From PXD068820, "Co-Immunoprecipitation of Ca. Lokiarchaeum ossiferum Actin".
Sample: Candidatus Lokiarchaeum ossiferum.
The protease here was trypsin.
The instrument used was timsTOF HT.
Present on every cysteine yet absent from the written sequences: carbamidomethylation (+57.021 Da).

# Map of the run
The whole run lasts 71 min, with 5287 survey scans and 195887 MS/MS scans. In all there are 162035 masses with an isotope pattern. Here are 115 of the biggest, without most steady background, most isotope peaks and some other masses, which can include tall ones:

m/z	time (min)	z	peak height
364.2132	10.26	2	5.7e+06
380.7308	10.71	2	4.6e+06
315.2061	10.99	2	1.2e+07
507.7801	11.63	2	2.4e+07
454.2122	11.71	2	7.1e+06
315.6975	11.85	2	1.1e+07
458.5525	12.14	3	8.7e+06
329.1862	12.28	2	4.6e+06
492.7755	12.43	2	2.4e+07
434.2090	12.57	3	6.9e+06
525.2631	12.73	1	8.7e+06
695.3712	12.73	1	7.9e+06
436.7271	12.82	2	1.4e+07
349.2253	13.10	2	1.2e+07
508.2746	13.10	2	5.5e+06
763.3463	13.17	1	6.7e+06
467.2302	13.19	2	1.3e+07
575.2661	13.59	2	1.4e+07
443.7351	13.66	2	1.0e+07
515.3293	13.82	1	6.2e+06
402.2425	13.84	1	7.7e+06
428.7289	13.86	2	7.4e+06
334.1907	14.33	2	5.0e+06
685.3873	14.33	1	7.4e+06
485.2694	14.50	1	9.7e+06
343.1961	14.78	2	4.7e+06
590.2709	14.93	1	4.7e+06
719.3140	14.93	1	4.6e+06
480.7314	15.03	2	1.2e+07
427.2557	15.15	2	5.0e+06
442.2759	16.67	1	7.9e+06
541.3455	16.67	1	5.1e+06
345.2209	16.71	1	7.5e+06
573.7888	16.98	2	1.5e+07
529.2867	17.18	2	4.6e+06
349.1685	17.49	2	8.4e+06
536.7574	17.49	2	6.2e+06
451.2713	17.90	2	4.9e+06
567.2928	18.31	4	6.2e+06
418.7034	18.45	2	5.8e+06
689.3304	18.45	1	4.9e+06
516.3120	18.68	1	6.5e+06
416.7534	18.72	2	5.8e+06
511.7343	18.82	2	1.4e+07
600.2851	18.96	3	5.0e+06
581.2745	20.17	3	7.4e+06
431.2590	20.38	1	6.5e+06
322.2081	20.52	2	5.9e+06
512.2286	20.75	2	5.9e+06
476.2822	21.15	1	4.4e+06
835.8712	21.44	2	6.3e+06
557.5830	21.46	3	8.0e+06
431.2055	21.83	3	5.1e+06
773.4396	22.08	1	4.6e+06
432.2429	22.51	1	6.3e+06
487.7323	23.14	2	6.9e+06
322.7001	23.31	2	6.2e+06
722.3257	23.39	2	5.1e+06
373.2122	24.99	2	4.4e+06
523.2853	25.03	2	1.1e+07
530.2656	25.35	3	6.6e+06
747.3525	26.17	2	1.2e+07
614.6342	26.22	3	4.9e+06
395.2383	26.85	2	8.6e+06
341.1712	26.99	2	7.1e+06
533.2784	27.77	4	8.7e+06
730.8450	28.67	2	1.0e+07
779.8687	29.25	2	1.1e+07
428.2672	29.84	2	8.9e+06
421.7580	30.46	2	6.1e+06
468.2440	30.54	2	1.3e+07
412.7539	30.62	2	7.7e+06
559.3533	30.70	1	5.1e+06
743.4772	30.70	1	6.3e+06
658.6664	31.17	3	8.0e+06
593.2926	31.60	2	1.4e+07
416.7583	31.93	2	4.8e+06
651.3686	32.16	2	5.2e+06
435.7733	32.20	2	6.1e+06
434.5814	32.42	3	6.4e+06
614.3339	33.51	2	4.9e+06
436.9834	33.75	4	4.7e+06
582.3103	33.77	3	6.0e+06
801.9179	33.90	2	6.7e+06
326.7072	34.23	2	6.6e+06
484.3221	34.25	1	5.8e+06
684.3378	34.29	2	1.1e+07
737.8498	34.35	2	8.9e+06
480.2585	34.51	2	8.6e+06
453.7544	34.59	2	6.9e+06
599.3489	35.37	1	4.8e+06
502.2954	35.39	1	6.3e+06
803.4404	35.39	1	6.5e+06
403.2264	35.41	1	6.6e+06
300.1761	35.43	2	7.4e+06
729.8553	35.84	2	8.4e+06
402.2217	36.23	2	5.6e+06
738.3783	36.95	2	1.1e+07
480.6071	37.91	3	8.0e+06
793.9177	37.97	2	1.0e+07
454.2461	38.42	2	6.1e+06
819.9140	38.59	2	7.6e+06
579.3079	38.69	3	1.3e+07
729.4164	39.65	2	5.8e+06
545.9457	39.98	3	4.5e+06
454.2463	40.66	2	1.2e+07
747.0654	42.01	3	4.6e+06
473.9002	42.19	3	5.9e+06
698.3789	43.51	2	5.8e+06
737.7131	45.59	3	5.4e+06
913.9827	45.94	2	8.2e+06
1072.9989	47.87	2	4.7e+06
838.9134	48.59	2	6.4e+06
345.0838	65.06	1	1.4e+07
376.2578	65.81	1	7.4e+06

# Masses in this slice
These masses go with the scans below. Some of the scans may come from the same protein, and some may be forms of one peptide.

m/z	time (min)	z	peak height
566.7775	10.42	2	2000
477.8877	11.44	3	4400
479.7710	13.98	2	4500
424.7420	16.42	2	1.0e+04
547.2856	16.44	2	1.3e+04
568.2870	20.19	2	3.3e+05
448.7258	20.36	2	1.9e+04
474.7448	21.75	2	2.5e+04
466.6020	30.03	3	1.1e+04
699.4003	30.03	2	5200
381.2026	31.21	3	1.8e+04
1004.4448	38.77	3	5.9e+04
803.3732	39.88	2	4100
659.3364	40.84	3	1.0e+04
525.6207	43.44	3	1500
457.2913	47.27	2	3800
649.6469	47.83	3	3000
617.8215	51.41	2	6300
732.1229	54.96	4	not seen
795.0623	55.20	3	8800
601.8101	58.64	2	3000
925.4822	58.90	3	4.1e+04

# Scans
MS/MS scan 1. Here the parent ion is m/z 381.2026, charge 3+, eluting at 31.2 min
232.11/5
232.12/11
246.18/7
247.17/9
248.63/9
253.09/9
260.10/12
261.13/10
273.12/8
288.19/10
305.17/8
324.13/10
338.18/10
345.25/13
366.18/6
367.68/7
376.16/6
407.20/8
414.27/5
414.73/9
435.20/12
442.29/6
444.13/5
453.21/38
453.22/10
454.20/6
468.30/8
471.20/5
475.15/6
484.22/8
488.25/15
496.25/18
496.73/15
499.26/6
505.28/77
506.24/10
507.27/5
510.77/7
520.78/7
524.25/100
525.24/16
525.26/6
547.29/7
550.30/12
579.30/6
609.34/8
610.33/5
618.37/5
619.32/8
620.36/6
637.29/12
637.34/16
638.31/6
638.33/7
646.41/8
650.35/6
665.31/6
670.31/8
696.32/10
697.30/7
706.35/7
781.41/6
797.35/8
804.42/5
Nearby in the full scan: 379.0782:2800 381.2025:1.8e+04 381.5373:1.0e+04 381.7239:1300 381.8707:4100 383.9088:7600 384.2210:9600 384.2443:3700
Fragment annotation: 246.18 y2, 345.25 y3, 505.28 y4, 618.37 y5, 804.42 y7, 338.18 b3, 453.21 b4, 524.25 b5, 637.34 b6, 797.35 b7, 488.25 y4-NH3, 435.20 b4-H2O, 506.24 b5-H2O, 619.32 b6-H2O, 496.25 a5, 232.11 CV-CO internal, 260.10 CV internal, 324.13 HDA internal
Possible sequences:
1. SIHDALCVVK - 99%
Protein: Thermosome subunit alpha (NEF87_003649, A0ABY6HV21)

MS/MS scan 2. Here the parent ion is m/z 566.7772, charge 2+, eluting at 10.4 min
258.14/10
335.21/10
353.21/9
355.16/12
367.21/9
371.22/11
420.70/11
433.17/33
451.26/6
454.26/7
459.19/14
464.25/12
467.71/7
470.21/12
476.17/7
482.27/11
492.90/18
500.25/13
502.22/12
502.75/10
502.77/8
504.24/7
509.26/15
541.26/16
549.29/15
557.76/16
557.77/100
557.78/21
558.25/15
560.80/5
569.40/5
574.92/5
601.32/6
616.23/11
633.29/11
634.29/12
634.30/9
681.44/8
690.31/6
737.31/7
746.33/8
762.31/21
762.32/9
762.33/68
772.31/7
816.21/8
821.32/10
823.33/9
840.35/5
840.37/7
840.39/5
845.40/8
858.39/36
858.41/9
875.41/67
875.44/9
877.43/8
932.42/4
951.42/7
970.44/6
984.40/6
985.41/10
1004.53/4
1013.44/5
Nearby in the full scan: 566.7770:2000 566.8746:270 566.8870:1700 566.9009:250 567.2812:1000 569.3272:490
Fragment annotation: 504.24 y4, 633.29 y5, 762.33 y6, 875.41 y7, 258.14 b2, 371.22 b3, 858.39 b7, 353.21 b3-H2O, 482.27 b4-H2O, 840.37 b7-H2O, 557.77 precursor-H2O²⁺
Possible sequences:
1. EKIEENDQK - 98%
Protein: HEAT repeat domain-containing protein (NEF87_000116, A0ABY6HMN7)

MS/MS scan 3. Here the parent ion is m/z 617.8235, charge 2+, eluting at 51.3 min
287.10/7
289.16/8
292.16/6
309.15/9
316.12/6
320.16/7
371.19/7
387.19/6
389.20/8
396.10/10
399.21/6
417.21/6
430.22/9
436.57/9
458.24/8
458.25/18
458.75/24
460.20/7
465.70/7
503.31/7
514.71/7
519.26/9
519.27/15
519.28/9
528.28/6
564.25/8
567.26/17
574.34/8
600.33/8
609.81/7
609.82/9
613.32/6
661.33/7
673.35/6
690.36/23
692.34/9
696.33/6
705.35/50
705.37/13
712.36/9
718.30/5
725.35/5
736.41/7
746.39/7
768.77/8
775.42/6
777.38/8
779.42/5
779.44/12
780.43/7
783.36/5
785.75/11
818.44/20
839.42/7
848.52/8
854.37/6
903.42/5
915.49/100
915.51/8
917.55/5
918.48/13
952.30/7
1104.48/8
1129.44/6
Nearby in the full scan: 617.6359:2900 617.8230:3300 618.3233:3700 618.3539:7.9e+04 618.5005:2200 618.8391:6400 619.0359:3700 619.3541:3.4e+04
Fragment annotation: 289.16 y2, 519.27 y4, 705.35 y5, 818.44 y6, 915.49 y7, 458.25 y7²⁺, 320.16 b3, 417.21 b4, 399.21 b4-H2O, 292.16 a3
Possible sequences:
1. YGVPLWMVNR - 99%
Protein: Small ribosomal subunit protein uS13 (rps13, A0ABY6I0N7)

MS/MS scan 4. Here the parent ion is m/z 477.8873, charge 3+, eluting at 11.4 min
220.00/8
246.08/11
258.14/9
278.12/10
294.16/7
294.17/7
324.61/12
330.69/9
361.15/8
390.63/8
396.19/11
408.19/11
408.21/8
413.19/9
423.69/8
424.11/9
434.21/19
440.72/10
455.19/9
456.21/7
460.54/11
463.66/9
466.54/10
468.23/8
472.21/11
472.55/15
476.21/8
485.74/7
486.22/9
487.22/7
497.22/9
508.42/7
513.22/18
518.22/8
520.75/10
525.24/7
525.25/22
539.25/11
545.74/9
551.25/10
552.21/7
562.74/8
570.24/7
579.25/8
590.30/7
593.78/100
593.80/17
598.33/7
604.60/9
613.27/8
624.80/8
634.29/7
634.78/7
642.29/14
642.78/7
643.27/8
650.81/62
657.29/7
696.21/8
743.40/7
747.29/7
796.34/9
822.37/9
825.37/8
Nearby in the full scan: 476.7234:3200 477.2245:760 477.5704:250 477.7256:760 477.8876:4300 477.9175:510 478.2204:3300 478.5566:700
Fragment annotation: 525.25 y10²⁺, 593.78 y11²⁺, 396.19 y11³⁺, 650.81 y12²⁺, 539.25 b4, 643.27 b12²⁺, 258.14 y2-H2O, 642.29 y12-NH3²⁺, 513.22 b9-NH3²⁺, 570.24 b11-NH3²⁺, 472.21 precursor-NH3³⁺, 408.21 NHR internal, 472.55 precursor-NH3³⁺ 13C
Possible sequences:
1. MNHRPSTMSGGEK - 90%
Protein: Vitamin B12 import ATP-binding protein BtuD (NEF87_001423, A0ABY6HP87)

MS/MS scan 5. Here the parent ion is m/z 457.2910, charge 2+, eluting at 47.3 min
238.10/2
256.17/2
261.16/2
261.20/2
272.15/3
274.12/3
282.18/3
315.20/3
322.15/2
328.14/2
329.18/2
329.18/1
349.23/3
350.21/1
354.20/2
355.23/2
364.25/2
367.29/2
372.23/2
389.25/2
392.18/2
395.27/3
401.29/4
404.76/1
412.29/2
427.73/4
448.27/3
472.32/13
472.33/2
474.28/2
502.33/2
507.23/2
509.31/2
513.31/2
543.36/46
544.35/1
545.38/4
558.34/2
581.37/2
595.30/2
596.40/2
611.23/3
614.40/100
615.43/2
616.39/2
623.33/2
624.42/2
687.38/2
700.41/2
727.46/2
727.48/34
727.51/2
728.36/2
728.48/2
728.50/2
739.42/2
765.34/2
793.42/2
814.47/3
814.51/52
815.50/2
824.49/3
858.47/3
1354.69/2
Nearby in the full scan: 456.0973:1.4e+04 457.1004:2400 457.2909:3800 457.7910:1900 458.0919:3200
Fragment annotation: 401.29 y3, 472.32 y4, 543.36 y5, 614.40 y6, 727.48 y7, 364.25 y7²⁺, 814.51 y8, 513.31 b6, 256.17 IAA internal
Possible sequences:
1. VSIAAALLR - 99%
Protein: Vitamin B12 import ATP-binding protein BtuD (NEF87_002720, A0ABY6HSE9)

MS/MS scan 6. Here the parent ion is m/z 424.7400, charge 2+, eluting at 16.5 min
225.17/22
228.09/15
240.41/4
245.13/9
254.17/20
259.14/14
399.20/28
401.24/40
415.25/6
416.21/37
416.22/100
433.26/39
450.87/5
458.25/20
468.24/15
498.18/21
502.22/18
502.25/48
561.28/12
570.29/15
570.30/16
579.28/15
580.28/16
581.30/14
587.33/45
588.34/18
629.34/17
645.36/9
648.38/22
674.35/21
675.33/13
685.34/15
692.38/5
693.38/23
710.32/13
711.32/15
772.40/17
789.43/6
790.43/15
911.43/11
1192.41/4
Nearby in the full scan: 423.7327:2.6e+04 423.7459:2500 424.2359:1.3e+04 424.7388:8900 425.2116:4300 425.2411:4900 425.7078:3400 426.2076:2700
Fragment annotation: 416.22 y4, 579.28 y5, 692.38 y6, 433.26 b3, 587.33 b5, 674.35 b6, 245.13 y2-NH3, 399.20 y4-NH3, 561.28 y5-H2O, 415.25 b3-H2O, 570.30 b5-NH3
Possible sequences:
1. RLYPGSR - 95%
Protein: Tetrahedral aminopeptidase (NEF87_001497, A0ABY6HNY3)

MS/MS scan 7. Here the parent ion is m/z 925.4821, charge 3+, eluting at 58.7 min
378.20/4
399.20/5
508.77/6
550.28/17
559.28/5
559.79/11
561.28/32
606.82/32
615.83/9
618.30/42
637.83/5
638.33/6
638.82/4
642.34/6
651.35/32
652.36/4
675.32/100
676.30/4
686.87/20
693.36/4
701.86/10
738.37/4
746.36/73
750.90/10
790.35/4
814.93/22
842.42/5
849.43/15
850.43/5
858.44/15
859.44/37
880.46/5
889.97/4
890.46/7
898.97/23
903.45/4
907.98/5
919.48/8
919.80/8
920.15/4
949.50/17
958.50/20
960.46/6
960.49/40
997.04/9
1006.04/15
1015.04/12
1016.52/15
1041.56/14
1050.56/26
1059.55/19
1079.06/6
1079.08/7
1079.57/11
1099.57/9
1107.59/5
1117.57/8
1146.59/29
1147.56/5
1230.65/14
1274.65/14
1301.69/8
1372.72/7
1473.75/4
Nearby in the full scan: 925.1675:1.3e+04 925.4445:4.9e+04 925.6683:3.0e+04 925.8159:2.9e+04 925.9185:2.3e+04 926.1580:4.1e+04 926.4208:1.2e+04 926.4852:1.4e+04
Fragment annotation: 746.36 y6, 859.44 y7, 1230.65 y22²⁺, 1041.56 b10, 842.42 y7-NH3, 858.44 y15-H2O²⁺, 919.48 precursor-H2O³⁺, 919.80 precursor-NH3³⁺
Possible sequences:
1. TVNLNSIGEIITMIEASEIDDQVLR(cit) - 20%
2. FANLGNQIDINFIDILKYYKEDK - 10%
3. TVNLNSIGEIITMIEASEIDDQ(deam)VLR - 5%
Protein: Dihydroxy-acid dehydratase (ilvD, A0ABY6HT75), if the peptide is right

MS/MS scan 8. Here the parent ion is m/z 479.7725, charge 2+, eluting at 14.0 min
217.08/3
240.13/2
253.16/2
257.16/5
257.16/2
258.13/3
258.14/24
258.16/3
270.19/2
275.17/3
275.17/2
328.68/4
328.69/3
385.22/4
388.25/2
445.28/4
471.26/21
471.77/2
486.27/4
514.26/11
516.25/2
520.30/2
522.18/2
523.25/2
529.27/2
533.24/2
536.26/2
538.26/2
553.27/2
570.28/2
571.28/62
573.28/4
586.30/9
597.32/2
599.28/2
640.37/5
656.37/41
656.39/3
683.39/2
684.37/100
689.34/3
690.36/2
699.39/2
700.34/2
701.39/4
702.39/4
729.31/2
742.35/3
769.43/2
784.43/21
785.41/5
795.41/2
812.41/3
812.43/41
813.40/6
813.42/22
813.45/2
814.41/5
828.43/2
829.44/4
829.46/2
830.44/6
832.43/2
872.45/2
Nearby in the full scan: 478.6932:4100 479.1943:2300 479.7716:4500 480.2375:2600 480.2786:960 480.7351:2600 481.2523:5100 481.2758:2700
Fragment annotation: 275.17 y2, 388.25 y3, 445.28 y4, 689.34 y6, 270.19 b2, 385.22 b3, 514.26 b4, 571.28 b5, 684.37 b6, 812.43 b7, 257.16 y2-H2O, 258.14 y2-NH3, 828.43 y7-NH3, 253.16 b2-NH3, 553.27 b5-H2O, 795.41 b7-NH3, 486.27 a4, 656.37 a6, 784.43 a7, 471.26 precursor-NH3²⁺
Possible sequences:
1. LRDEGIQK - 99%
Protein: Vitamin B12 import ATP-binding protein BtuD (NEF87_001423, A0ABY6HP87)

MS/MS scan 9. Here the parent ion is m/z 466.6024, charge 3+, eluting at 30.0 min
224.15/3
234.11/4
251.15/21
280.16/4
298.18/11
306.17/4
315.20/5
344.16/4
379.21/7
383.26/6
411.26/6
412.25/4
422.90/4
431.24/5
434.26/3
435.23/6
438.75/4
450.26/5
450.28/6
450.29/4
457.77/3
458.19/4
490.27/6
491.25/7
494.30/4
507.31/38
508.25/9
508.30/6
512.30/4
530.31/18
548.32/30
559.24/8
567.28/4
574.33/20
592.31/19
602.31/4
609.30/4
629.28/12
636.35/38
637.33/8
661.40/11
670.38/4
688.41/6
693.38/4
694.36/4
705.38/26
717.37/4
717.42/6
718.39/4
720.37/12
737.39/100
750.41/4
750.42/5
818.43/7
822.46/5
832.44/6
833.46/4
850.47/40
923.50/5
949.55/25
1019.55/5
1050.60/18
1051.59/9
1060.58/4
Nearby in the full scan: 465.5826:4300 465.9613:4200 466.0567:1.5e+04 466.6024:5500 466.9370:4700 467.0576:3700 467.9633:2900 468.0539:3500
Fragment annotation: 450.29 y3, 507.31 y4, 636.35 y5, 737.39 y6, 850.47 y7, 949.55 y8, 1050.60 y9, 574.33 y10²⁺, 251.15 b2, 548.32 b5, 661.40 b6, 490.27 y4-NH3, 720.37 y6-NH3, 833.46 y7-NH3, 431.24 b4-H2O, 530.31 b5-H2O, 298.18 PTV internal, 435.23 HPTV internal, 512.30 PTVIT internal
Possible sequences:
1. IHPTVITEGFRK - 99%
Protein: Thermosome subunit alpha (NEF87_003649, A0ABY6HV21)

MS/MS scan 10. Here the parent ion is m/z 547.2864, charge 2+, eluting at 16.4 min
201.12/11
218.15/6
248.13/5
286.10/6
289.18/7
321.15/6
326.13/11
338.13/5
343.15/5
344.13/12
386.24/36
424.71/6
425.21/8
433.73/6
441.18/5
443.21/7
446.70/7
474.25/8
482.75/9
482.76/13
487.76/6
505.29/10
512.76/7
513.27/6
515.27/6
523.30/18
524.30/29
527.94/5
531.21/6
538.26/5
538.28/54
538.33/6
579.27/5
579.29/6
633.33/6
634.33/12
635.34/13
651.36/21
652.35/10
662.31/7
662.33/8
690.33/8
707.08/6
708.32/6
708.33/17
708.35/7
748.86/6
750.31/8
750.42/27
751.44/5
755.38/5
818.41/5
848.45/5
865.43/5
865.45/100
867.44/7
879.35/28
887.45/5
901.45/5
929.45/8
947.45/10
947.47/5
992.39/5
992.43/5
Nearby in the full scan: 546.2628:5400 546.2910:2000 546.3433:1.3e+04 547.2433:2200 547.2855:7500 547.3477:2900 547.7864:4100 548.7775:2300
Fragment annotation: 218.15 y2, 289.18 y3, 386.24 y4, 523.30 y5, 651.36 y6, 750.42 y7, 865.45 y8, 482.76 y9²⁺, 443.21 b4, 708.33 b6, 947.47 b9, 634.33 y6-NH3, 424.71 y8-NH3²⁺, 474.25 y9-NH3²⁺, 326.13 b3-H2O, 425.21 b4-H2O, 690.33 b6-H2O, 929.45 b9-H2O, 538.28 precursor-H2O²⁺
Possible sequences:
1. EVDVQHPAAK - 99%
Protein: Thermosome subunit alpha (NEF87_003649, A0ABY6HV21)

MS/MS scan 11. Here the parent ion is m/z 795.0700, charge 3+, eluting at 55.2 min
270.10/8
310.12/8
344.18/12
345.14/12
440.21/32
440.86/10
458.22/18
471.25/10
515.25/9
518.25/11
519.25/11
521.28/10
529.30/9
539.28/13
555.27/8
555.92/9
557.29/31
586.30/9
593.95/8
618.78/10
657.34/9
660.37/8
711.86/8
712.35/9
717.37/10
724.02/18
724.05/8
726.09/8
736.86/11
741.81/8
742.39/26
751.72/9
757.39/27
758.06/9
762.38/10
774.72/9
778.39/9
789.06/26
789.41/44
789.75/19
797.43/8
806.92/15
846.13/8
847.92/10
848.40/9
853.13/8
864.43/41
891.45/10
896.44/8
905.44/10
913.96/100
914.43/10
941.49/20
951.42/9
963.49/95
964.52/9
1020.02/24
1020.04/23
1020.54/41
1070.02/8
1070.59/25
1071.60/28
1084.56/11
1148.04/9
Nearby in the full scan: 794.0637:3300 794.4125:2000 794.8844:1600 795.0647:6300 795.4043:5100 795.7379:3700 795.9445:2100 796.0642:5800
Fragment annotation: 941.49 y8, 471.25 y8²⁺, 742.39 y13²⁺, 806.92 y14²⁺, 864.43 y15²⁺, 913.96 y16²⁺, 963.49 y17²⁺, 1020.04 y18²⁺, 1084.56 y19²⁺, 345.14 b4, 458.22 b5, 557.29 b6, 847.92 b16²⁺, 905.44 y16-NH3²⁺, 440.21 b5-H2O, 539.28 b6-H2O, 529.30 a6, 789.06 precursor-H2O³⁺, 789.41 precursor-NH3³⁺, 344.18 TEL internal, 1020.54 y18²⁺ 13C
Possible sequences:
1. GGTELVVDEADRSIHDALCVVK - 90%
Protein: Thermosome subunit alpha (NEF87_003649, A0ABY6HV21)

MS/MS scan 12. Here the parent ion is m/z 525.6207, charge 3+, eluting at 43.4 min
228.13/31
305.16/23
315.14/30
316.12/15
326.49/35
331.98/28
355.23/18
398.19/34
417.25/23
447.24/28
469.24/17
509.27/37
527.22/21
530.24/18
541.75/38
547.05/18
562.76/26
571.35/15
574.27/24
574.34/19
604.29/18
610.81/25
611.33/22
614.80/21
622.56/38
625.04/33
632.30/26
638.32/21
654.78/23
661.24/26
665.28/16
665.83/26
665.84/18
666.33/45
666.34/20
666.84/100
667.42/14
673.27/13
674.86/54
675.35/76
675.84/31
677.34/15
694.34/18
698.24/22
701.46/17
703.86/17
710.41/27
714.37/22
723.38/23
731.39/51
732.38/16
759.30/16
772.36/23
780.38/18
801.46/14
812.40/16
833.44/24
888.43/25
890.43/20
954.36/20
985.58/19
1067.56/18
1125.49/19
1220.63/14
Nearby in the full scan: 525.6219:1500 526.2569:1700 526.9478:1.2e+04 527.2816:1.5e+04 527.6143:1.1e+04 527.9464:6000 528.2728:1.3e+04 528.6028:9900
Fragment annotation: nothing assigned
Possible sequences: not identified

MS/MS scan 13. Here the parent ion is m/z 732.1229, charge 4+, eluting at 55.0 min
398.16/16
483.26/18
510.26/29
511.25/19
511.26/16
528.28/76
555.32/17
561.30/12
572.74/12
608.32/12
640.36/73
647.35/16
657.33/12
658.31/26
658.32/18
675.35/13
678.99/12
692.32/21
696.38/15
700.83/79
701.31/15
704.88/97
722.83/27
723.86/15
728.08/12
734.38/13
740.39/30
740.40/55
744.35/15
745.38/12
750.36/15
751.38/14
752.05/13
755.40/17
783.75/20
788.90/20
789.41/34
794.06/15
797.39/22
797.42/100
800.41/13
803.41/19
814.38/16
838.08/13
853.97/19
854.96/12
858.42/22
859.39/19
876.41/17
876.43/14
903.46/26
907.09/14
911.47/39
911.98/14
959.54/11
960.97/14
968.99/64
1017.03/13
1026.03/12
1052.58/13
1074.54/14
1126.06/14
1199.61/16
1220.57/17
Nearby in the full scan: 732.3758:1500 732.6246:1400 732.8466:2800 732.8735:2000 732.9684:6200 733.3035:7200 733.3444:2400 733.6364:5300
Fragment annotation: 561.30 y4, 1052.58 y9, 555.32 y10²⁺, 640.36 y12²⁺, 704.88 y13²⁺, 740.40 y14²⁺, 797.42 y15²⁺, 853.97 y16²⁺, 911.47 y17²⁺, 968.99 y18²⁺, 1126.06 y21²⁺, 1199.61 y22²⁺, 528.28 b6, 675.35 b7, 876.41 b9, 788.90 y15-NH3²⁺, 1017.03 y19-NH3²⁺, 398.16 b5-NH3, 510.26 b6-H2O, 511.25 b6-NH3, 657.33 b7-H2O, 658.32 b7-NH3, 858.42 b9-H2O, 859.39 b9-NH3, 647.35 a7
Possible sequences:
1. ATGANIFSNLDDLNAEGLGHAGLIEERK - 90%
Protein: Thermosome subunit alpha (NEF87_003649, A0ABY6HV21)

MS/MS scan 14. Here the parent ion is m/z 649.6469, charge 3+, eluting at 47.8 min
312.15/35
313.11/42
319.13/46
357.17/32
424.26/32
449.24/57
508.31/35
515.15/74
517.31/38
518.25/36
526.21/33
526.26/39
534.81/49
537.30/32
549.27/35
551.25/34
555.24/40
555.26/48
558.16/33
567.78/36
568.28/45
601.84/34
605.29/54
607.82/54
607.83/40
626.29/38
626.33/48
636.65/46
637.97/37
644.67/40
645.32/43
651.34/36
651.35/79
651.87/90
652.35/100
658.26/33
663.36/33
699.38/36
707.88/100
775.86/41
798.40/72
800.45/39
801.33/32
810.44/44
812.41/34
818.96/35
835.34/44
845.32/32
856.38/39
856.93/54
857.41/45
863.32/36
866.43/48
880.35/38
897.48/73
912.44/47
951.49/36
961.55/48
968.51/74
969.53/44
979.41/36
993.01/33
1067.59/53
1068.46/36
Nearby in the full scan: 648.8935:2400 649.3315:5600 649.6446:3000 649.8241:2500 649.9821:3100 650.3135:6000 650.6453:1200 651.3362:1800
Fragment annotation: 626.33 y5, 798.40 y7, 897.48 y8, 449.24 y8²⁺, 968.51 y9, 1067.59 y10, 607.83 y11²⁺, 651.35 y12²⁺, 707.88 y13²⁺, 880.35 b7, 979.41 b8, 951.49 y9-NH3, 699.38 y13-NH3²⁺, 515.15 b4-H2O, 863.32 b7-NH3, 357.17 NEL internal
Possible sequences:
1. ECNELSFVAVTAHDLNK - 99%
Protein: Vitamin B12 import ATP-binding protein BtuD (NEF87_001423, A0ABY6HP87)

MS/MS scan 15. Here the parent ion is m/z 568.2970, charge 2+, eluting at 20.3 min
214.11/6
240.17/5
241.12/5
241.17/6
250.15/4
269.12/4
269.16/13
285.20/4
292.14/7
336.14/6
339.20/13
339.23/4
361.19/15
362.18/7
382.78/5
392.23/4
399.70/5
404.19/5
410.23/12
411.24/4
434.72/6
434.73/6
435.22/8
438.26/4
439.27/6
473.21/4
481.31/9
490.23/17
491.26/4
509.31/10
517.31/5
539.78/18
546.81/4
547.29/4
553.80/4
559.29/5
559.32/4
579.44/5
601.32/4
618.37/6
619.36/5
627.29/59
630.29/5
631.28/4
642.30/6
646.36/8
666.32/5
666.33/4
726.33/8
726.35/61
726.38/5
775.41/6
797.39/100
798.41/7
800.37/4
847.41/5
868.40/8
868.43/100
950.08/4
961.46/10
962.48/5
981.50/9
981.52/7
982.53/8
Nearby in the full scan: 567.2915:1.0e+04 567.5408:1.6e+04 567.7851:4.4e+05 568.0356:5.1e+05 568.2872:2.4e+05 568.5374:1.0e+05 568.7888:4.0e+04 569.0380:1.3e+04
Fragment annotation: 361.19 y3, 490.23 y4, 627.29 y5, 726.35 y6, 797.39 y7, 868.43 y8, 434.72 y8²⁺, 981.50 y9, 491.26 y9²⁺, 539.78 y10²⁺, 339.20 b4, 410.23 b5, 509.31 b6, 646.36 b7, 775.41 b8, 961.46 b10, 250.15 b3-H2O, 392.23 b5-H2O, 240.17 a3, 618.37 a7, 559.29 precursor-H2O²⁺
Possible sequences:
1. GPIAAVHEGER - 99%
Protein: Dihydroxy-acid dehydratase (ilvD, A0ABY6HT75)

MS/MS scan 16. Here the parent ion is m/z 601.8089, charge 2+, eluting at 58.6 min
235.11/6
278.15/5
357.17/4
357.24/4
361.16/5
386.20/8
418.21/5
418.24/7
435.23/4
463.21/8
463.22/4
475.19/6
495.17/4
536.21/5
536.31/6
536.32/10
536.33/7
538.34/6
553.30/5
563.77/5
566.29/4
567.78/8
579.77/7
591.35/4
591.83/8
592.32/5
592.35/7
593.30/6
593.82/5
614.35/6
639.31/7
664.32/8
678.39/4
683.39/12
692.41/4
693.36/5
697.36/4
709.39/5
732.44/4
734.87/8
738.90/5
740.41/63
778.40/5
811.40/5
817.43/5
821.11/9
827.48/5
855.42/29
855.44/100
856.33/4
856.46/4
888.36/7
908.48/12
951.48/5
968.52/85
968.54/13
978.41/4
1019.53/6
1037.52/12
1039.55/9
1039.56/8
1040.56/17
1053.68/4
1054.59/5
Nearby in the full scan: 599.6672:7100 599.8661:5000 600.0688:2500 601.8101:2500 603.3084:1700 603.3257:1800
Fragment annotation: 536.32 y4, 683.39 y5, 740.41 y6, 855.44 y7, 968.52 y8, 1039.56 y9, 235.11 b2, 463.22 b4, 418.24 y3-NH3, 593.30 precursor-NH3²⁺
Possible sequences:
1. YALDGFTLFR - 99%
Protein: Vitamin B12 import ATP-binding protein BtuD (NEF87_002720, A0ABY6HSE9)

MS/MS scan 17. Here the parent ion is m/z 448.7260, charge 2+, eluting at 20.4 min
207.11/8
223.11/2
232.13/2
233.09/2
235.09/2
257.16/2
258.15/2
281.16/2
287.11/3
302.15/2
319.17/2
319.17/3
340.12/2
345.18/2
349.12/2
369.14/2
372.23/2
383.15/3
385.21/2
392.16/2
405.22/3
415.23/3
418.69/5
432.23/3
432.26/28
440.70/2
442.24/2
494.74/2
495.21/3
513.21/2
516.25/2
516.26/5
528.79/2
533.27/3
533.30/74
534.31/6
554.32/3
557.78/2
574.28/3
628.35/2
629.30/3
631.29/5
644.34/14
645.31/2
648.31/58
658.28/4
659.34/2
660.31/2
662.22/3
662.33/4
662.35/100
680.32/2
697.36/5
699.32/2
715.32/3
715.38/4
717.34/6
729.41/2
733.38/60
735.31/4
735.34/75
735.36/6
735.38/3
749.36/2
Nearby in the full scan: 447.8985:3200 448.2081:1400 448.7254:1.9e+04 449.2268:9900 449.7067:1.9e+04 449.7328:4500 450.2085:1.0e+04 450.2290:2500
Fragment annotation: 319.17 y3, 432.26 y4, 533.30 y5, 662.35 y6, 733.38 y7, 302.15 y3-NH3, 415.23 y4-NH3, 258.15 y5-H2O²⁺, 644.34 y6-H2O, 645.31 y6-NH3, 715.38 y7-H2O, 207.11 a2
Possible sequences:
1. YAETLSGR - 99%
Protein: Thermosome subunit alpha (NEF87_003649, A0ABY6HV21)

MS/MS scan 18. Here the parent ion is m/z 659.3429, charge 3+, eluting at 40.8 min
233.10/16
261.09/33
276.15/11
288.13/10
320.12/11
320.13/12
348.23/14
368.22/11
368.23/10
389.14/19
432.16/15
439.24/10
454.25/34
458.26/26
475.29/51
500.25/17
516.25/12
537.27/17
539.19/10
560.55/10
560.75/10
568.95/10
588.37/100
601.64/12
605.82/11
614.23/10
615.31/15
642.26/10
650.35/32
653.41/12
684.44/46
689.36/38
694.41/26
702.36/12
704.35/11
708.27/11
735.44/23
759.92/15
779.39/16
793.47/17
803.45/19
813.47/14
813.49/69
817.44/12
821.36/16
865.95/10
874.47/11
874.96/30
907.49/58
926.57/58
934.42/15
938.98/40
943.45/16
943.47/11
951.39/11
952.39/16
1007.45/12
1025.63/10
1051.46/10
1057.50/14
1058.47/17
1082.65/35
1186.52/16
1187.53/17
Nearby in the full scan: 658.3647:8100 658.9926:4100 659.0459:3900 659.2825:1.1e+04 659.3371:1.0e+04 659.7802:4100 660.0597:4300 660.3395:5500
Fragment annotation: 684.44 y6, 813.49 y7, 926.57 y8, 1082.65 y10, 694.41 y13²⁺, 759.92 y14²⁺, 817.44 y15²⁺, 938.98 y17²⁺, 951.39 b9, 642.26 b6-H2O, 432.16 NDMA internal
Possible sequences:
1. VENDMAAYGVIEPVNVKK - 99%
Protein: Thermosome subunit alpha (NEF87_003649, A0ABY6HV21)

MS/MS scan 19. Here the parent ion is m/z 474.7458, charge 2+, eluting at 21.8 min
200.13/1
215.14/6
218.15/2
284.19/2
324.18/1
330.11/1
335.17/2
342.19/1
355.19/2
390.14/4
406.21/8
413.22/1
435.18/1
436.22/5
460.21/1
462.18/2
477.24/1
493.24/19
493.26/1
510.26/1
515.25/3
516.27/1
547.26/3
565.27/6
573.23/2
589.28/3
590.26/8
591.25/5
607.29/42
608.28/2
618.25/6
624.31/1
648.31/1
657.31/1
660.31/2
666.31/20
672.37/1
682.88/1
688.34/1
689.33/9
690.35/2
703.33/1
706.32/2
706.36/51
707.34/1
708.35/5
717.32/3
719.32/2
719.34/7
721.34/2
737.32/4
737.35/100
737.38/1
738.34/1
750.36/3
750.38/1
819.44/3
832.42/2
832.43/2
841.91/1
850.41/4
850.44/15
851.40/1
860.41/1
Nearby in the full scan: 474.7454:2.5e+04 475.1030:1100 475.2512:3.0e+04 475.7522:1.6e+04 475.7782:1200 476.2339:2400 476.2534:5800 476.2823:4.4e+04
Fragment annotation: 218.15 y2, 406.21 y4, 493.24 y5, 607.29 y6, 706.36 y7, 819.44 y8, 589.28 y6-H2O, 590.26 y6-NH3, 688.34 y7-H2O, 689.33 y7-NH3, 215.14 a2, 390.14 NSGM internal
Possible sequences:
1. EIVNSGMAK - 98%
Protein: Thermosome subunit alpha (NEF87_003649, A0ABY6HV21)

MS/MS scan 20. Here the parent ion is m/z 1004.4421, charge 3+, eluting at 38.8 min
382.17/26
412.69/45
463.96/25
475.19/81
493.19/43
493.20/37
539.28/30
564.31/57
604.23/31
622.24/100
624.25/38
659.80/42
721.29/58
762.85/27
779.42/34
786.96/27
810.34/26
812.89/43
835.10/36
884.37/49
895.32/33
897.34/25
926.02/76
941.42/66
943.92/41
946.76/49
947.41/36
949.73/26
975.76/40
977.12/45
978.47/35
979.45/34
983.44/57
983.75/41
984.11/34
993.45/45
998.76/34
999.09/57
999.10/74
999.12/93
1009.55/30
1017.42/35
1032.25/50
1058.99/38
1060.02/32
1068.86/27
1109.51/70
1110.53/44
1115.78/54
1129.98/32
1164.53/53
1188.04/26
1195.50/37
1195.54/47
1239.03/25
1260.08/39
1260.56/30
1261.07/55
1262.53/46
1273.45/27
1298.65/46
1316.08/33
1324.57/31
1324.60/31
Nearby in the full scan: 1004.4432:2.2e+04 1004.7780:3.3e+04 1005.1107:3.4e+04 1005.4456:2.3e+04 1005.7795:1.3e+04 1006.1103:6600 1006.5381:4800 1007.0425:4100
Fragment annotation: nothing assigned
Possible sequences: no reliable match

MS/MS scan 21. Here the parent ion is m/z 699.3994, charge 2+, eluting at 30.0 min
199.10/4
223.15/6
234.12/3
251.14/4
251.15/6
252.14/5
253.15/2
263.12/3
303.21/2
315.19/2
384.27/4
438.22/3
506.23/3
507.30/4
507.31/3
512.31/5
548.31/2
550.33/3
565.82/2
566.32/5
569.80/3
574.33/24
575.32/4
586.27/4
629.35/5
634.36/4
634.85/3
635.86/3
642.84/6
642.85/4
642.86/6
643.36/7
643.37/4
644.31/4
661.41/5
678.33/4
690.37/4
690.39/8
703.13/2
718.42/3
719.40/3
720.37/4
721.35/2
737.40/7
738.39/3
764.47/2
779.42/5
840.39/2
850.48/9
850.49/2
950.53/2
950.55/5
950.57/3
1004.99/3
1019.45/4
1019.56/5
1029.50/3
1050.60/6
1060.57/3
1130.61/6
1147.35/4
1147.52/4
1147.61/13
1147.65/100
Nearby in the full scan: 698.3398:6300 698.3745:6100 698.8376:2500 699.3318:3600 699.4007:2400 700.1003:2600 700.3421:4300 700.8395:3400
Same neutral mass as scan 9, at another charge and at about the same time. Shared peaks include scan 9's b2, b5, b6, y4, y6, y7, y9 and y10²⁺.
Fragment annotation: 303.21 y2, 507.30 y4, 737.40 y6, 850.48 y7, 1050.60 y9, 1147.65 y10, 574.33 y10²⁺, 642.85 y11²⁺, 251.15 b2, 548.31 b5, 661.41 b6, 719.40 y6-H2O, 720.37 y6-NH3, 1130.61 y10-NH3, 565.82 y10-NH3²⁺, 223.15 a2, 690.39 precursor-H2O²⁺, 512.31 PTVIT internal
Possible sequences:
1. IHPTVITEGFRK - 99%
Protein: Thermosome subunit alpha (NEF87_003649, A0ABY6HV21)

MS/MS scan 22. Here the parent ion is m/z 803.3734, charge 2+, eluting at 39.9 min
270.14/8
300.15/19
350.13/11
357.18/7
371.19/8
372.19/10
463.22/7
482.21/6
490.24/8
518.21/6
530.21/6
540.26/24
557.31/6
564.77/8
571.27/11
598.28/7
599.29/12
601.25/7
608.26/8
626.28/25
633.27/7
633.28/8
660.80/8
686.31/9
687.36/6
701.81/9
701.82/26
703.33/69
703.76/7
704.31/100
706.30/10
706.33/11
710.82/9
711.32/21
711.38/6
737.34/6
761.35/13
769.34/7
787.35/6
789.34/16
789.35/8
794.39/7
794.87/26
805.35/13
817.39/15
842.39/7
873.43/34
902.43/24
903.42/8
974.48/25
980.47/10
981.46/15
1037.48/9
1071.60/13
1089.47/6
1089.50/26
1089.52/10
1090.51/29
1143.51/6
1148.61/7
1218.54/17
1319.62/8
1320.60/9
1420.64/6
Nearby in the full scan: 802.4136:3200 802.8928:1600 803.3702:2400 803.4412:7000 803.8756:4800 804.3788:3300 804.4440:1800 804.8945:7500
Fragment annotation: 704.31 y6, 817.39 y7, 980.47 y8, 1143.51 y9, 300.15 b3, 463.22 b4, 626.28 b5, 789.34 b6, 902.43 b7, 686.31 y6-H2O, 482.21 y8-NH3²⁺, 608.26 b5-H2O, 981.46 b8-H2O, 598.28 a5, 761.35 a6, 794.87 precursor-NH3²⁺, 350.13 GEY internal, 571.27 PTKDE internal
Possible sequences:
1. IGEYYYIPTKDED - 90%
Protein: Vitamin B12 import ATP-binding protein BtuD (NEF87_002720, A0ABY6HSE9)

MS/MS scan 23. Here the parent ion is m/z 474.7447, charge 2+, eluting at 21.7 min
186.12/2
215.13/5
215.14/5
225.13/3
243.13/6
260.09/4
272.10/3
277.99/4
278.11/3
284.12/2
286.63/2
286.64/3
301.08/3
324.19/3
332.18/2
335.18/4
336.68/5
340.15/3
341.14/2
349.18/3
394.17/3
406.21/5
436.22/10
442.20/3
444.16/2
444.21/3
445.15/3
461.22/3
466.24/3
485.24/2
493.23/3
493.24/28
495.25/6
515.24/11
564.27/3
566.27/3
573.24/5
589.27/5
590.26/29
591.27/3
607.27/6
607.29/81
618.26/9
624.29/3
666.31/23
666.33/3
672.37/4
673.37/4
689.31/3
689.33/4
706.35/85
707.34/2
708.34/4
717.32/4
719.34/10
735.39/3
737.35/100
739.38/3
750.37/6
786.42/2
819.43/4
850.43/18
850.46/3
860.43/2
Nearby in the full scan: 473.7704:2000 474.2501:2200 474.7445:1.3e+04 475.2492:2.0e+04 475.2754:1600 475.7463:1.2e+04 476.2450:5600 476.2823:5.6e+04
Same precursor as scan 19 and at about the same time. The peaks in common include scan 19's y4, y5, y6, y7 and y8.
Fragment annotation: 349.18 y3, 406.21 y4, 493.24 y5, 607.29 y6, 706.35 y7, 819.43 y8, 243.13 b2, 589.27 y6-H2O, 590.26 y6-NH3, 689.33 y7-NH3, 225.13 b2-H2O, 324.19 b3-H2O, 215.14 a2, 466.24 precursor-NH3²⁺
Possible sequences:
1. EIVNSGMAK - 98%
Protein: Thermosome subunit alpha (NEF87_003649, A0ABY6HV21)

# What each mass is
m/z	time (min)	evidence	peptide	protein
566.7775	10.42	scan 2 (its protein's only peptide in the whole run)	EKIEENDQK	HEAT repeat domain-containing protein (A0ABY6HMN7) (rests on one peptide)
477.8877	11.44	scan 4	MNHRPSTMSGGEK	Vitamin B12 import ATP-binding protein BtuD (A0ABY6HP87)
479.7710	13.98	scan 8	LRDEGIQK	Vitamin B12 import ATP-binding protein BtuD (A0ABY6HP87)
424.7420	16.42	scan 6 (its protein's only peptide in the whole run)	RLYPGSR	Tetrahedral aminopeptidase (A0ABY6HNY3) (rests on one peptide)
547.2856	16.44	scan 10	EVDVQHPAAK	Thermosome subunit alpha (A0ABY6HV21)
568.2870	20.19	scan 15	GPIAAVHEGER	ilvD
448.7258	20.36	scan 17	YAETLSGR	Thermosome subunit alpha (A0ABY6HV21)
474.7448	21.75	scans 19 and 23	EIVNSGMAK	Thermosome subunit alpha (A0ABY6HV21)
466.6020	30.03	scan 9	IHPTVITEGFRK	Thermosome subunit alpha (A0ABY6HV21)
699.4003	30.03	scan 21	IHPTVITEGFRK	Thermosome subunit alpha (A0ABY6HV21)
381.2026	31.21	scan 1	SIHDALCVVK	Thermosome subunit alpha (A0ABY6HV21)
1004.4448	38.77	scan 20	unlabelled	-
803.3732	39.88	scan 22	IGEYYYIPTKDED	Vitamin B12 import ATP-binding protein BtuD (A0ABY6HSE9)
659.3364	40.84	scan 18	VENDMAAYGVIEPVNVKK	Thermosome subunit alpha (A0ABY6HV21)
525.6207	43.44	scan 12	unlabelled	-
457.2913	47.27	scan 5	VSIAAALLR	Vitamin B12 import ATP-binding protein BtuD (A0ABY6HSE9)
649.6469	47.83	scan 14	ECNELSFVAVTAHDLNK	Vitamin B12 import ATP-binding protein BtuD (A0ABY6HP87)
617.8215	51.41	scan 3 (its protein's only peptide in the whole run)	YGVPLWMVNR	rps13 (rests on one peptide)
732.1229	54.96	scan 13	ATGANIFSNLDDLNAEGLGHAGLIEERK	Thermosome subunit alpha (A0ABY6HV21)
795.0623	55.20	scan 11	GGTELVVDEADRSIHDALCVVK	Thermosome subunit alpha (A0ABY6HV21)
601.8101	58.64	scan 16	YALDGFTLFR	Vitamin B12 import ATP-binding protein BtuD (A0ABY6HSE9)
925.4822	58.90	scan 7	TVNLNSIGEIITMIEASEIDDQVLR(cit) (only a guess)	ilvD, if the peptide is right

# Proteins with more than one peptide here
- Scans 1, 9, 10, 11, 13, 17, 18, 19, 21 and 23: 8 peptides of Thermosome subunit alpha (NEF87_003649, A0ABY6HV21). These scans cover residues 71-80, 119-130, 224-232, 327-354, 378-399, 425-432 and 486-503 of its 561 residues.
- Scans 4, 8 and 14: 3 peptides of Vitamin B12 import ATP-binding protein BtuD (NEF87_001423, A0ABY6HP87). These scans cover residues 95-102, 159-171 and 333-349 of its 359 residues.
- Scans 5, 16 and 22: 3 peptides of Vitamin B12 import ATP-binding protein BtuD (NEF87_002720, A0ABY6HSE9). These scans cover residues 85-94, 224-232 and 591-603 of its 603 residues.